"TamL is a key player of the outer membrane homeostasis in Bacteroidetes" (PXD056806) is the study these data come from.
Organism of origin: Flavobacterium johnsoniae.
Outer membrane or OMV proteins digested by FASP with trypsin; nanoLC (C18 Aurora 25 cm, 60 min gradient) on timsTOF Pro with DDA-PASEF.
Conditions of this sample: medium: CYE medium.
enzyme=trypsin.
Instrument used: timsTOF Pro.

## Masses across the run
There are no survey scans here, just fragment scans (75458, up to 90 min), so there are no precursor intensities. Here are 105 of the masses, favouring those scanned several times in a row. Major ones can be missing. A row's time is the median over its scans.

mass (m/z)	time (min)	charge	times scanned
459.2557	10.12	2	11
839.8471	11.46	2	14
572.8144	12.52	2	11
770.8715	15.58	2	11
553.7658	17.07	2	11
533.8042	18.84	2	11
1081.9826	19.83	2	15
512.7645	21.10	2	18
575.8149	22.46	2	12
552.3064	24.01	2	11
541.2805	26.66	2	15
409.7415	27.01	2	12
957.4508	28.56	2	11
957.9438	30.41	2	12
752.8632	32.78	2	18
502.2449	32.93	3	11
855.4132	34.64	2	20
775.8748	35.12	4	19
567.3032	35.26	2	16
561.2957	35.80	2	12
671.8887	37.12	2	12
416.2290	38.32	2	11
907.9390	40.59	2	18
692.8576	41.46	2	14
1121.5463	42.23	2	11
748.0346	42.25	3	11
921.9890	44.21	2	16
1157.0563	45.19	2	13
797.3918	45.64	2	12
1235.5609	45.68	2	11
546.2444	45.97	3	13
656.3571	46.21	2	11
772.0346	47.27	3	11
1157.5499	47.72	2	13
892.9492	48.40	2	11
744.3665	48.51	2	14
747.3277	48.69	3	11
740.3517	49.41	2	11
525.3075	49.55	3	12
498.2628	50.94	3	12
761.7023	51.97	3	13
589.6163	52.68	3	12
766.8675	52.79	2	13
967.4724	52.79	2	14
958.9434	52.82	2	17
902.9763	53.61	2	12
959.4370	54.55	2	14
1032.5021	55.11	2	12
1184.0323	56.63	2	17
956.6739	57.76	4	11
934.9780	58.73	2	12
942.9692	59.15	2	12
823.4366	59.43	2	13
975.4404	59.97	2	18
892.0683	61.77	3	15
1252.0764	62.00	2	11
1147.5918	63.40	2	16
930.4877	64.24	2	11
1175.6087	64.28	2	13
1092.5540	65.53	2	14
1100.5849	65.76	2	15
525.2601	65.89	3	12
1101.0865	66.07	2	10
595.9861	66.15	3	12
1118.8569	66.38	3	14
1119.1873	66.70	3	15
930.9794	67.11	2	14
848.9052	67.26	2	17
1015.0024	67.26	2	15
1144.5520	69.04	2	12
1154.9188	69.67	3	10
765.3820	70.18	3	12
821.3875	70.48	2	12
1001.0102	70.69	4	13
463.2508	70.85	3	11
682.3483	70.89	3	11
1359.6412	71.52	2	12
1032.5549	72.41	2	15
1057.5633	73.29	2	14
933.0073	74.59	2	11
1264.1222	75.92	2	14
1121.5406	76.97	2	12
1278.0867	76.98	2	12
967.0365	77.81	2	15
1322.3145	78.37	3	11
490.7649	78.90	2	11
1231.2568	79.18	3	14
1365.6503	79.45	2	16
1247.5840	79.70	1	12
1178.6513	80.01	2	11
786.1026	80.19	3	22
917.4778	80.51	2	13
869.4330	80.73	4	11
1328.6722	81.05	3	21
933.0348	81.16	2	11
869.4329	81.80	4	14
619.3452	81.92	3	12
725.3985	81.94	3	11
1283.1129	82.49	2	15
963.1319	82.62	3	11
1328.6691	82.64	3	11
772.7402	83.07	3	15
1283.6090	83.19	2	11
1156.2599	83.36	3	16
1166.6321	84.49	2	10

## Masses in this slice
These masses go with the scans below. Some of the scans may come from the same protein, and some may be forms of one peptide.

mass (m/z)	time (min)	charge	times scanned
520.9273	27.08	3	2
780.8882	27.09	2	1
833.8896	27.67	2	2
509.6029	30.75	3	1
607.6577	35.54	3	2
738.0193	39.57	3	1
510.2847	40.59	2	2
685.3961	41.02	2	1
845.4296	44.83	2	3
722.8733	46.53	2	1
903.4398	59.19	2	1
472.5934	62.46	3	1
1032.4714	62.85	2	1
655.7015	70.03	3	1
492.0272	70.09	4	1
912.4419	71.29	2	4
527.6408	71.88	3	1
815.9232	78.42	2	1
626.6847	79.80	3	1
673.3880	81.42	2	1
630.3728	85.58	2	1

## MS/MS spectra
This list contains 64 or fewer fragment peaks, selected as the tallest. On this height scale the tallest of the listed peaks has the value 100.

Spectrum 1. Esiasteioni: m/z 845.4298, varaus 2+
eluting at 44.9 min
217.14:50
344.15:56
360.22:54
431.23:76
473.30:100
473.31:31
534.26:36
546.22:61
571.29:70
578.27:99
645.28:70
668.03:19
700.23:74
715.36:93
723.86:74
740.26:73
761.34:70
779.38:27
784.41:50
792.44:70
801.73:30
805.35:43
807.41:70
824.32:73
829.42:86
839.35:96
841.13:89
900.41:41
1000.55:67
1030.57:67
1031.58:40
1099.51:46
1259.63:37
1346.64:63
Matches:
1. MLVSDNTQAQEIVNK, probability 0.90
From: Fjo24 (fjo24, Q8KRM9)
Matched peaks:
360.22  y3
473.31  y4
1030.57  y9
1259.63  y11
1346.64  y12
431.23  b4
761.34  b7
784.41  y7-NH3
217.14  a2

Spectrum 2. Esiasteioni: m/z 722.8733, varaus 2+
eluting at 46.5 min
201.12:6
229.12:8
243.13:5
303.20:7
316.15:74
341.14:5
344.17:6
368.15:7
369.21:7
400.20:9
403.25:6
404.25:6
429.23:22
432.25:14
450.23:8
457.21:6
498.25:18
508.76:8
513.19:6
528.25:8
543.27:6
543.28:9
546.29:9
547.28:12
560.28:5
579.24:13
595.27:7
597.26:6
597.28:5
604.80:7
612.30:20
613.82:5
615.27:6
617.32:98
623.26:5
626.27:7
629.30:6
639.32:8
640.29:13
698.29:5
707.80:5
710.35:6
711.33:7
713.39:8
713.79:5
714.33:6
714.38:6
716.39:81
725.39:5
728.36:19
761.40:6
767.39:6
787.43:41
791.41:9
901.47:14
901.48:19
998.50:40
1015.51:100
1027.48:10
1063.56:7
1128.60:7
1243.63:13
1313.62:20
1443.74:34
Matches:
1. SLDINNAVANEGVK via the M+1 peak, probability 0.90
From: Succinylglutamate desuccinylase/aspartoacylase (Fjoh_0725, A5FM02)
Matched peaks:
303.20  y3
432.25  y4
546.29  y5
617.32  y6
716.39  y7
787.43  y8
901.47  y9
1015.51  y10
1128.60  y11
1243.63  y12
316.15  b3
429.23  b4
543.28  b5
728.36  b7
998.50  y10-NH3
639.32  b6-H2O
640.29  b6-NH3
710.35  b7-H2O
711.33  b7-NH3
1443.74  precursor
229.12  internal LD

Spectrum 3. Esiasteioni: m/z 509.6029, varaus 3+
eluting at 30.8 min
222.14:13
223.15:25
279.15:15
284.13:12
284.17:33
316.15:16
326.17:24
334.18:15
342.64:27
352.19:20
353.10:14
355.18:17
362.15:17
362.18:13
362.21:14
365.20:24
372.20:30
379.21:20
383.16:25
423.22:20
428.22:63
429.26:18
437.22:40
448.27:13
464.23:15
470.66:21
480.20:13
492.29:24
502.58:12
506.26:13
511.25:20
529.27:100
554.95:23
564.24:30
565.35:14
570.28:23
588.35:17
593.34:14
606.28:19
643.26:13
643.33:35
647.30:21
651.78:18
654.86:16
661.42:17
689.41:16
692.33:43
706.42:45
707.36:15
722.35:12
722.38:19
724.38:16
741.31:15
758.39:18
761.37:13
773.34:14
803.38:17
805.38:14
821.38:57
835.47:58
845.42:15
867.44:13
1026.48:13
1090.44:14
Matches:
1. LQHITLEYTGSHK, probability 0.99
From: Magnesium transport protein CorA (corA, A0A1M5M5I4)
Matched peaks:
284.17  y2
428.22  y4
529.27  y5
692.33  y6
821.38  y7
643.33  y11^2
707.36  y12^2
379.21  b3
492.29  b4
593.34  b5
706.42  b6
835.47  b7
511.25  y5-H2O
803.38  y7-H2O
362.18  b3-NH3

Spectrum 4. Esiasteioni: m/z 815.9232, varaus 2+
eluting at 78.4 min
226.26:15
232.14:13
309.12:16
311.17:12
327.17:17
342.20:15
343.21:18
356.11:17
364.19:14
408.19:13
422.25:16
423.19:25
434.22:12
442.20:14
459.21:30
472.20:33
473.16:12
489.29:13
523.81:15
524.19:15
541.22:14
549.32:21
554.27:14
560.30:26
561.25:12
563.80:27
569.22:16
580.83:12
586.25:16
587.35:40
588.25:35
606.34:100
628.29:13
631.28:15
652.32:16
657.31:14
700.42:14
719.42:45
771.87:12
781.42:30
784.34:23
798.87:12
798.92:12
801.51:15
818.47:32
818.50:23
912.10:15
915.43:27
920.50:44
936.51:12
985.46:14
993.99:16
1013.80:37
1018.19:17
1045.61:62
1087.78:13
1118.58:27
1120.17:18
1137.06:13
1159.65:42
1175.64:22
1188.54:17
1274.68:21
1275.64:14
Matches:
1. ENIDNPFTIVELAR, probability 0.90
From: Transcriptional regulator, AraC family (SAMN05444388_104269, A0A1M5MRK7)
Matched peaks:
587.35  y5
700.42  y6
1045.61  y9
1159.65  y10
1274.68  y11
472.20  b4
586.25  b5
569.22  b5-NH3

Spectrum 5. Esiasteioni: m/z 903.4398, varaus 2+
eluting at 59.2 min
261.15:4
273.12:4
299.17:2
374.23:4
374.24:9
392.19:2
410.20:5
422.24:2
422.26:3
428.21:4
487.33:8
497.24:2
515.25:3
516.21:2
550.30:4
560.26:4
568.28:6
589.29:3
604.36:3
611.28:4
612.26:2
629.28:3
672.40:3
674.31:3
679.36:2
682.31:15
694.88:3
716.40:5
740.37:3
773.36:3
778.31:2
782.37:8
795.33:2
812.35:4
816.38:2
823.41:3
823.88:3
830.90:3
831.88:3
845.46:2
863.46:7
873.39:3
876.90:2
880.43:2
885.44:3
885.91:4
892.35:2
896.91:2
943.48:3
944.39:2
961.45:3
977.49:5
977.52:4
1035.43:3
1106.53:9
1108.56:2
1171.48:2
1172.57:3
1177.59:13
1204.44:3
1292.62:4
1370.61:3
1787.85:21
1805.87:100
Matches:
1. EIGQSNAENFNDILNK, probability 0.99
From: Fjo24 (fjo24, Q8KRM9)
Matched peaks:
261.15  y2
374.24  y3
487.33  y4
716.40  y6
863.46  y7
977.52  y8
1106.53  y9
1177.59  y10
589.29  y10^2
782.37  y14^2
428.21  b4
515.25  b5
629.28  b6
845.46  y7-H2O
773.36  y14-H2O^2
410.20  b4-H2O
497.24  b5-H2O
611.28  b6-H2O
612.26  b6-NH3
682.31  b7-H2O
812.35  b8-NH3
1805.87  precursor

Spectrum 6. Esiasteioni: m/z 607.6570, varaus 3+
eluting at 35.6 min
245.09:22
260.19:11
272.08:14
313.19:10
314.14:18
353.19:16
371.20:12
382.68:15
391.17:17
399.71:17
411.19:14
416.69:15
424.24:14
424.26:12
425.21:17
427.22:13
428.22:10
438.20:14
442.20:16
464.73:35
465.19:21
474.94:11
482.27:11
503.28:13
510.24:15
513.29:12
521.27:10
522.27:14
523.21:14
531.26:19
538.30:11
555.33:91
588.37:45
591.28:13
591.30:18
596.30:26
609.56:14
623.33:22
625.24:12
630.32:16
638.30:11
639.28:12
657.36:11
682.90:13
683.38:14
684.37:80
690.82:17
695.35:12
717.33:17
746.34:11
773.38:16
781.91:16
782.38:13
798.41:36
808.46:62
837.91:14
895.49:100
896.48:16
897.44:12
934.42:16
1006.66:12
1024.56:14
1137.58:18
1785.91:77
Matches:
1. KNQALENQSGYNTIIK, probability 0.99
From: Fjo24 (fjo24, Q8KRM9)
Matched peaks:
260.19  y2
588.37  y5
808.46  y7
895.49  y8
1137.58  y10
371.20  b3
555.33  b5
684.37  b6
798.41  b7
399.71  b7^2
837.91  b15^2
503.28  y9-H2O^2
424.24  b4-H2O
425.21  b4-NH3
538.30  b5-NH3
313.19  internal QAL
428.22  internal ALEN

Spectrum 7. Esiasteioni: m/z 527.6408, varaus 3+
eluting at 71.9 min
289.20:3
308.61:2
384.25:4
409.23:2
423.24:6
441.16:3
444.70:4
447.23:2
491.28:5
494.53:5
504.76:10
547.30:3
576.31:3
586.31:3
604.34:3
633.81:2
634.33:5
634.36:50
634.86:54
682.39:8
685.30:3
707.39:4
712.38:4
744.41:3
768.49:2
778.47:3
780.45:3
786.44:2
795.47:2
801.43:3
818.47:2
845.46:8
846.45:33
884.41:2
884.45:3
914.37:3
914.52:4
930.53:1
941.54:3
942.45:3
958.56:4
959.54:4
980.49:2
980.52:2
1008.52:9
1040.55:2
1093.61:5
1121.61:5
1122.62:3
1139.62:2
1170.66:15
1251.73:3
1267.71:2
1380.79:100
Matches:
1. SIIPLRDSLYYLK, probability 0.90
From: Magnesium transport protein CorA (corA, A0A1M5M5I4)
Matched peaks:
786.44  y6
1170.66  y9
1267.71  y10
634.36  y10^2
423.24  y10^3
1380.79  y11
795.47  b7
1040.55  y8-NH3
682.39  internal PLRDSL
634.86  y10^2 iso1

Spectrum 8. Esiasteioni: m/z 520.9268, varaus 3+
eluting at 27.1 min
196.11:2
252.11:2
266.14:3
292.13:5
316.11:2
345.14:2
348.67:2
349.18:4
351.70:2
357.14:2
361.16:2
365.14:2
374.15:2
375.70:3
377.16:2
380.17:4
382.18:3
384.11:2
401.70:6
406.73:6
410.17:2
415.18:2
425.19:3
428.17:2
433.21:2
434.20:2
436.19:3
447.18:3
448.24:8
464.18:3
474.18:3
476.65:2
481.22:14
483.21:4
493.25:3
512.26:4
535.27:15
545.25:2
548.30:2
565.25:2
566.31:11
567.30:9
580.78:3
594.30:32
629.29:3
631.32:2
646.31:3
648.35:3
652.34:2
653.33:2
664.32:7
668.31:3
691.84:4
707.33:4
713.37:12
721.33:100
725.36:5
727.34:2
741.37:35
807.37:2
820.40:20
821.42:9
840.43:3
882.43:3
Matches:
1. TQHNLFVGESTAEK, probability 0.99
From: Cell shape-determining protein MreB (mreB, A0A1B2TXW2)
Matched peaks:
448.24  y4
535.27  y5
664.32  y6
721.33  y7
820.40  y8
481.22  b4
594.30  b5
741.37  b6
840.43  b7
646.31  y6-H2O
401.70  y8-H2O^2
464.18  b4-NH3
713.37  a6
252.11  internal HN
380.17  internal QHN
493.25  internal QHNL
512.26  internal HNLF

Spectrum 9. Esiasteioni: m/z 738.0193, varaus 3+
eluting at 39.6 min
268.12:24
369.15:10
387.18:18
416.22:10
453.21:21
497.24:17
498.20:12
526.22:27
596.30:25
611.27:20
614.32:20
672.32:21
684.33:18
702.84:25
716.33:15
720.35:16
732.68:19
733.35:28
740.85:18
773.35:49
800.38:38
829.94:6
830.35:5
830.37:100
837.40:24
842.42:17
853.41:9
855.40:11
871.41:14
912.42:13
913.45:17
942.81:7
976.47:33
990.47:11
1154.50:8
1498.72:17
Matches: unassigned

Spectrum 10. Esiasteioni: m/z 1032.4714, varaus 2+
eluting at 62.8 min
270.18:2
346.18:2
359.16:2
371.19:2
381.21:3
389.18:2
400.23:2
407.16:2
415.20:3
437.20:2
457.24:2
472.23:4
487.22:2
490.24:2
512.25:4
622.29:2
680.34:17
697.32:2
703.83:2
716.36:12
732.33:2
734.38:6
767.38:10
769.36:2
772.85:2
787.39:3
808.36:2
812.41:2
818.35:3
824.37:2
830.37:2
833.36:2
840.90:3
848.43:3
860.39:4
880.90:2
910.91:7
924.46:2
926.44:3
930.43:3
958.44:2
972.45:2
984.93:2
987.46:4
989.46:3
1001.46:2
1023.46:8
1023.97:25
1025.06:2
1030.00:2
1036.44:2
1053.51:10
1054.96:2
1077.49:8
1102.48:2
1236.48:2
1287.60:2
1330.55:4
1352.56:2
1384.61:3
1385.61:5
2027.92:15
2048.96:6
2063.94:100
Matches:
1. MITSSTLNNDGYSPAMSFK, probability 0.99
From: Fjo24 (fjo24, Q8KRM9)
Matched peaks:
381.21  y3
512.25  y4
680.34  y6
767.38  y7
930.43  y8
987.46  y9
1102.48  y10
1330.55  y12
772.85  y14^2
346.18  b3
734.38  b7
848.43  b8
1077.49  b10
1384.61  b13
958.44  y18-NH3^2
415.20  b4-H2O
716.36  b7-H2O
1023.46  precursor-H2O^2
1023.97  precursor-NH3^2
2063.94  precursor
1385.61  b13 iso1

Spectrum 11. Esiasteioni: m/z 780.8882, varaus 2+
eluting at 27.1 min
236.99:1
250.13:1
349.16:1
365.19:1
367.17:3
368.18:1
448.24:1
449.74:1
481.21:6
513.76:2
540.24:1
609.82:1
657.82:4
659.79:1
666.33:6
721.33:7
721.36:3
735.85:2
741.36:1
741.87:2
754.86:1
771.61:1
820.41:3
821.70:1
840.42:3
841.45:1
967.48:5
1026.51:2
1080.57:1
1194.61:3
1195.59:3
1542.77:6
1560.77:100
Same neutral mass as scan 8, in a different charge state and at about the same time. Recurring here: scan 8's b4, b6, b7, y4, y7 and y8.
Matches:
1. TQHNLFVGESTAEK, probability 0.99
From: Cell shape-determining protein MreB (mreB, A0A1B2TXW2)
Matched peaks:
448.24  y4
721.33  y7
820.41  y8
967.48  y9
1080.57  y10
1194.61  y11
666.33  y12^2
367.17  b3
481.21  b4
741.36  b6
840.42  b7
1026.51  b9
513.76  b9^2
657.82  y12-NH3^2
721.36  y13-H2O^2
349.16  b3-H2O
1560.77  precursor

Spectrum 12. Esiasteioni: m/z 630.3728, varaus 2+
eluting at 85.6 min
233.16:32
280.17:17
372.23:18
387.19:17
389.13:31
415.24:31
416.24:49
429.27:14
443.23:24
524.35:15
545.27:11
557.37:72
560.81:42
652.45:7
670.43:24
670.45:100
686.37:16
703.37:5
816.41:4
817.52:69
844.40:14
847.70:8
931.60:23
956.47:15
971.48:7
Matches:
1. (-17.03)-QAFLFLSPIIK, probability 0.90
From: Fjo24 (fjo24, Q8KRM9)
Matched peaks:
557.37  y5
670.45  y6
817.52  y7
443.23  b4
415.24  a4

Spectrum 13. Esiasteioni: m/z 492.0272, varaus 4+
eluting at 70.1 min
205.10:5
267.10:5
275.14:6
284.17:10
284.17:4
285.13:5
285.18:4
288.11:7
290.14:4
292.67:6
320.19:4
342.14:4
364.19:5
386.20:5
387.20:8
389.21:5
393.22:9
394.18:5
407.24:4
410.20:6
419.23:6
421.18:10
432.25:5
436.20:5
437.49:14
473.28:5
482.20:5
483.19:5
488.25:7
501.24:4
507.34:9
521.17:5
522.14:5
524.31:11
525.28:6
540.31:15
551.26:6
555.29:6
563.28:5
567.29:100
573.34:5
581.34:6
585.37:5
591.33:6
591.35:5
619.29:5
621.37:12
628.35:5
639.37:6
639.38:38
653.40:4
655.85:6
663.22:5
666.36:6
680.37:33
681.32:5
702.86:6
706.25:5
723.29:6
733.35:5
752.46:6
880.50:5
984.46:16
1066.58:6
Matches:
1. NSKPLVIFGESILPGEHK, probability 0.90
From: Succinylglutamate desuccinylase/aspartoacylase (Fjoh_0725, A5FM02)
Matched peaks:
284.17  y2
567.29  y5
680.37  y6
880.50  y8
540.31  b5
639.38  b6
320.19  b6^2
752.46  b7
275.14  y5-H2O^2
410.20  b4-NH3
621.37  b6-H2O
205.10  internal FG
421.18  internal PGEH

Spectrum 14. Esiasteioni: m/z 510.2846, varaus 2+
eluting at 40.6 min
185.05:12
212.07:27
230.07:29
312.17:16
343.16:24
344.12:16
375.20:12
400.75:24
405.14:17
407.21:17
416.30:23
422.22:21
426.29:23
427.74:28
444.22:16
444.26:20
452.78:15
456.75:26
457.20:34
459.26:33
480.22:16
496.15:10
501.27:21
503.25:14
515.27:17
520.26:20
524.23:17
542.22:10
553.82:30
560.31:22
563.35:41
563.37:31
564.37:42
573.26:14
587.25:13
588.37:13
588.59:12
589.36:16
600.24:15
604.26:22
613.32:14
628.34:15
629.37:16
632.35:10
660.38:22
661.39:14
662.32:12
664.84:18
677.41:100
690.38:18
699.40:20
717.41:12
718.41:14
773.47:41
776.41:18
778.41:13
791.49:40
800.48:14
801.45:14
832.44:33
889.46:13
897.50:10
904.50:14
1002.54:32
Matches:
1. DNLNFLKR, probability 0.99
From: Magnesium transport protein CorA (corA, A0A1M5M5I4)
Matched peaks:
416.30  y3
563.37  y4
677.41  y5
452.78  y7^2
230.07  b2
343.16  b3
457.20  b4
604.26  b5
660.38  y5-NH3
773.47  y6-NH3
444.26  y7-NH3^2
212.07  b2-H2O
587.25  b5-NH3
501.27  precursor-H2O^2
375.20  internal LNF

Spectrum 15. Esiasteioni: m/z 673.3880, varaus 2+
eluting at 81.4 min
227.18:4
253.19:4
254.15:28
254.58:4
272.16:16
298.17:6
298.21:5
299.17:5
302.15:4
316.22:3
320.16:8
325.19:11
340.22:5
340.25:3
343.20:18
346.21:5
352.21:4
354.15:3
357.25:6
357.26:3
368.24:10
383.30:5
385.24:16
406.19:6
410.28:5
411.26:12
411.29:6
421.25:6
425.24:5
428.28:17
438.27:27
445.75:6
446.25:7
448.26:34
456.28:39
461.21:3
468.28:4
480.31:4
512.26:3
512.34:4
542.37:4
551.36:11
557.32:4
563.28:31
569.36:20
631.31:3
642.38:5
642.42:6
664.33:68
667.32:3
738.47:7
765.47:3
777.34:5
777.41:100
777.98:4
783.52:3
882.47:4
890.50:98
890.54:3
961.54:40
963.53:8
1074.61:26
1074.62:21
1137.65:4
Matches:
1. GTILAIITDPFGK, probability 0.99
From: Succinylglutamate desuccinylase/aspartoacylase (Fjoh_0725, A5FM02)
Matched peaks:
448.26  y4
563.28  y5
664.33  y6
777.41  y7
890.50  y8
445.75  y8^2
961.54  y9
1074.62  y10
272.16  b3
385.24  b4
456.28  b5
569.36  b6
254.15  b3-H2O
438.27  b5-H2O
551.36  b6-H2O
357.25  a4
298.21  internal ILA
302.15  internal PFG

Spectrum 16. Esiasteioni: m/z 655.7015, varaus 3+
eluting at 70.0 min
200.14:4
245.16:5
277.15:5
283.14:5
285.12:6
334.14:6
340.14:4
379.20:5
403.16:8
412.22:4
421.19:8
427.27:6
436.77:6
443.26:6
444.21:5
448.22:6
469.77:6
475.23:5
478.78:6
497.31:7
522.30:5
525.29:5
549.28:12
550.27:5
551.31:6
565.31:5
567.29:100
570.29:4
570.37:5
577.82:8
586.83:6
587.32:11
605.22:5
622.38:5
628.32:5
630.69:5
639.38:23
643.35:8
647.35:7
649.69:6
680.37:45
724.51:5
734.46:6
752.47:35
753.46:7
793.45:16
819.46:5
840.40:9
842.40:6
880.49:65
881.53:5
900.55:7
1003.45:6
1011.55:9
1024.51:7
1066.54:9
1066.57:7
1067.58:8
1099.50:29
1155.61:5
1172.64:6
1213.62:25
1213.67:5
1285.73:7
Same neutral mass as scan 13, at another charge and at about the same time. The peaks in common include scan 13's b6, b7, y5, y6 and y8.
Matches:
1. NSKPLVIFGESILPGEHK, probability 0.90
From: Succinylglutamate desuccinylase/aspartoacylase (Fjoh_0725, A5FM02)
Matched peaks:
567.29  y5
680.37  y6
793.45  y7
880.49  y8
1066.54  y10
1213.62  y11
639.38  b6
752.47  b7
478.78  b9^2
1172.64  b11
586.83  b11^2
1285.73  b12
643.35  b12^2
549.28  y5-H2O
550.27  y5-NH3
522.30  b5-H2O
734.46  b7-H2O
881.53  b8-H2O
469.77  b9-H2O^2
1067.58  b10-H2O
1155.61  b11-NH3
577.82  b11-H2O^2
649.69  precursor-H2O^3
421.19  internal PGEH
570.37  internal PLVIF

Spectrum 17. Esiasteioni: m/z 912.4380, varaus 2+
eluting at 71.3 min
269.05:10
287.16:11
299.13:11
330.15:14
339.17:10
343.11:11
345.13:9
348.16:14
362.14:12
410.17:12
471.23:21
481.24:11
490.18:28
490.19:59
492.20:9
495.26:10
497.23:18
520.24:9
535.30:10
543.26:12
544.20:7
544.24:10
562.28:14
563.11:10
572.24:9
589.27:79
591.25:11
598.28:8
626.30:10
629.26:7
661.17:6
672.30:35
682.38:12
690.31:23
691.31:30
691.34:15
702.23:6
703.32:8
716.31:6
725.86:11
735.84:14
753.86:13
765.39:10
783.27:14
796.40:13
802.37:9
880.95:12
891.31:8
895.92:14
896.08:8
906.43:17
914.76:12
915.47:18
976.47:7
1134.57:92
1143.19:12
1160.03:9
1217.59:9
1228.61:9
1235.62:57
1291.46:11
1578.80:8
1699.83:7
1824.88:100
Matches: unidentified

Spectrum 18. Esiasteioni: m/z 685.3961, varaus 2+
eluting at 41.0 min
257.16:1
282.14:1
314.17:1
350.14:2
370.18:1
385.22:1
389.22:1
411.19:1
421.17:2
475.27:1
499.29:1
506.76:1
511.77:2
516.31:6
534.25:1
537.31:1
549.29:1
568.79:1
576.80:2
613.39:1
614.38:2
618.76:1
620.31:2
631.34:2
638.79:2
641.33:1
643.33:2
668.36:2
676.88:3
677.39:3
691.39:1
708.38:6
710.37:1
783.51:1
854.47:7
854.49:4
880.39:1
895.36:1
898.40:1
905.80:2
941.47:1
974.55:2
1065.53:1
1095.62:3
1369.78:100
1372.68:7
Matches:
1. RLQEIVDLQQK, probability 0.90
From: tRNA-2-methylthio-N(6)-dimethylallyladenosine synthase (miaB, A5FIU2)
Matched peaks:
516.31  y4
631.34  y5
854.47  b7
1095.62  b9
257.16  y2-H2O
385.22  y3-H2O
499.29  y4-NH3
475.27  b8-H2O^2
676.88  precursor-NH3^2
1369.78  precursor
677.39  precursor-NH3^2 iso1

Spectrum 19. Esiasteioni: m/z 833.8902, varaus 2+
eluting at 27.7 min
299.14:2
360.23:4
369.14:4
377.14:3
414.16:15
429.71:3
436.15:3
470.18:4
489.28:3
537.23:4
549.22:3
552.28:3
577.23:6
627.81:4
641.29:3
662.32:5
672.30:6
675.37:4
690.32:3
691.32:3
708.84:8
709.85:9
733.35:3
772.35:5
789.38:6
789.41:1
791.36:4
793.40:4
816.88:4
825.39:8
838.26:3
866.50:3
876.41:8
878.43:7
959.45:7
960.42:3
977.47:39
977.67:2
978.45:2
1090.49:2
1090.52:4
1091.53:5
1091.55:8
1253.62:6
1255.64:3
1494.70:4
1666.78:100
Matches:
1. SYYYITSGENEGKR, probability 0.99
From: Fjo24 (fjo24, Q8KRM9)
Matched peaks:
360.23  y3
489.28  y4
789.38  y7
876.41  y8
977.47  y9
1253.62  y11
708.84  y12^2
414.16  b3
577.23  b4
690.32  b5
791.36  b6
772.35  y7-NH3
429.71  y8-H2O^2
959.45  y9-H2O
960.42  y9-NH3
672.30  b5-H2O
662.32  a5

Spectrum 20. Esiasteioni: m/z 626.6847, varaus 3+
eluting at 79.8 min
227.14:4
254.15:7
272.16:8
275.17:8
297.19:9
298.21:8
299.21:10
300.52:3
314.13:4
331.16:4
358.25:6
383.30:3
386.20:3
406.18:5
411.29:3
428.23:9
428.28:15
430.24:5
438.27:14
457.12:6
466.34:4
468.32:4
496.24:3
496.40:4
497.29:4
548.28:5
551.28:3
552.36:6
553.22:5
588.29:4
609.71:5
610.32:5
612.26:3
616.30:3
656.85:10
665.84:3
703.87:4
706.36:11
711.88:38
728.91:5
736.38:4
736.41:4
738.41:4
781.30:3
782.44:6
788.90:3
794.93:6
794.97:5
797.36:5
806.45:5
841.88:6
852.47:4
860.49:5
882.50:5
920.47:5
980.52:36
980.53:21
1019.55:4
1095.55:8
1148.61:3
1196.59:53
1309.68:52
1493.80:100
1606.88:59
Compared with scan 15, this peptide measures about 532.27 Da heavier. The peaks in common include scan 15's b3. Moved by the same mass, divided by the ion's charge: that scan's y4 to 980.52 (y8 here), y5 to 1095.55 (y9 here), y6 to 1196.59 (y10 here), y7 to 1309.68 (y11 here), y8^2 to 711.88 (y12^2 here).
Matches:
1. GTILAIITDPFGKFEQK, probability 0.99
From: Succinylglutamate desuccinylase/aspartoacylase (Fjoh_0725, A5FM02)
Matched peaks:
275.17  y2
551.28  y4
736.41  y6
980.52  y8
1095.55  y9
548.28  y9^2
1196.59  y10
1309.68  y11
711.88  y12^2
1493.80  y13
1606.88  y14
860.49  y15^2
272.16  b3
386.20  y3-H2O
794.93  y14-H2O^2
438.27  b5-H2O
728.91  b14-H2O^2
298.21  internal ILA
314.13  internal TDP
430.24  internal PFGK
706.36  internal PFGKFE

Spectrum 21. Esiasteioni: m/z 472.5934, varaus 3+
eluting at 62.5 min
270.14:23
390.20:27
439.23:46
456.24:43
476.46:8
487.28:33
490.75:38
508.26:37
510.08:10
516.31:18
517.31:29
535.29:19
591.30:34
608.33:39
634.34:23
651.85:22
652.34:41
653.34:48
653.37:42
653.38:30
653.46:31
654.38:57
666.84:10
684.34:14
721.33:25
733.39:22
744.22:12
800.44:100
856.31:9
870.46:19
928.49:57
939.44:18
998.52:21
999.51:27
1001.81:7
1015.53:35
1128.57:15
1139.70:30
Matches:
1. ISSISQFHDLLR, probability 0.99
From: Transcriptional regulator, AraC family (SAMN05444388_101637, A0A1M5GZX7)
Matched peaks:
516.31  y4
653.37  y5
800.44  y6
928.49  y7
1015.53  y8
508.26  y8^2
608.33  y10^2
651.85  y11^2
1128.57  b10
456.24  y7-NH3^2
998.52  y8-NH3
270.14  b3-H2O

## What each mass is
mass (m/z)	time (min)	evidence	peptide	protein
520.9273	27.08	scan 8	TQHNLFVGESTAEK	mreB
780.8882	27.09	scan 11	TQHNLFVGESTAEK	mreB
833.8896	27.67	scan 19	SYYYITSGENEGKR	fjo24
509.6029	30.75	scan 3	LQHITLEYTGSHK	corA
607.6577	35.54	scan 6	KNQALENQSGYNTIIK	fjo24
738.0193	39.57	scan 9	unknown	-
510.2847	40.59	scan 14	DNLNFLKR	corA
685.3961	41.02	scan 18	RLQEIVDLQQK	miaB
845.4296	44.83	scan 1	MLVSDNTQAQEIVNK	fjo24
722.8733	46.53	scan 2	SLDINNAVANEGVK via the M+1 peak	Succinylglutamate desuccinylase/aspartoacylase (A5FM02)
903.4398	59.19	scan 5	EIGQSNAENFNDILNK	fjo24
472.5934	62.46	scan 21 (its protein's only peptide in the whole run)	ISSISQFHDLLR	Transcriptional regulator, AraC family (A0A1M5GZX7) (rests on one peptide)
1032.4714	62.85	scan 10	MITSSTLNNDGYSPAMSFK	fjo24
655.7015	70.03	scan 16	NSKPLVIFGESILPGEHK	Succinylglutamate desuccinylase/aspartoacylase (A5FM02)
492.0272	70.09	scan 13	NSKPLVIFGESILPGEHK	Succinylglutamate desuccinylase/aspartoacylase (A5FM02)
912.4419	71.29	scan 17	unknown	-
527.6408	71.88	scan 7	SIIPLRDSLYYLK	corA
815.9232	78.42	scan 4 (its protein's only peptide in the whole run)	ENIDNPFTIVELAR	Transcriptional regulator, AraC family (A0A1M5MRK7) (rests on one peptide)
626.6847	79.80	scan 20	GTILAIITDPFGKFEQK	Succinylglutamate desuccinylase/aspartoacylase (A5FM02)
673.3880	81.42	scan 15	GTILAIITDPFGK	Succinylglutamate desuccinylase/aspartoacylase (A5FM02)
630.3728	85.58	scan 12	(-17.03)-QAFLFLSPIIK	fjo24

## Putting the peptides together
- Scans 1, 5, 6, 10, 12 and 19: 6 peptides of Fjo24 (fjo24, Q8KRM9). These scans cover residues 118-128, 273-286, 681-695, 857-872, 973-991 and 1034-1049 of its 1278 residues.
- Scans 2, 13, 15, 16 and 20: 4 peptides of Succinylglutamate desuccinylase/aspartoacylase (Fjoh_0725, A5FM02). These scans cover residues 3-20, 205-218 and 273-289 of its 326 residues.
- Scans 3, 7 and 14: 3 peptides of Magnesium transport protein CorA (corA, A0A1M5M5I4). These scans cover residues 12-24 and 217-237 of its 357 residues.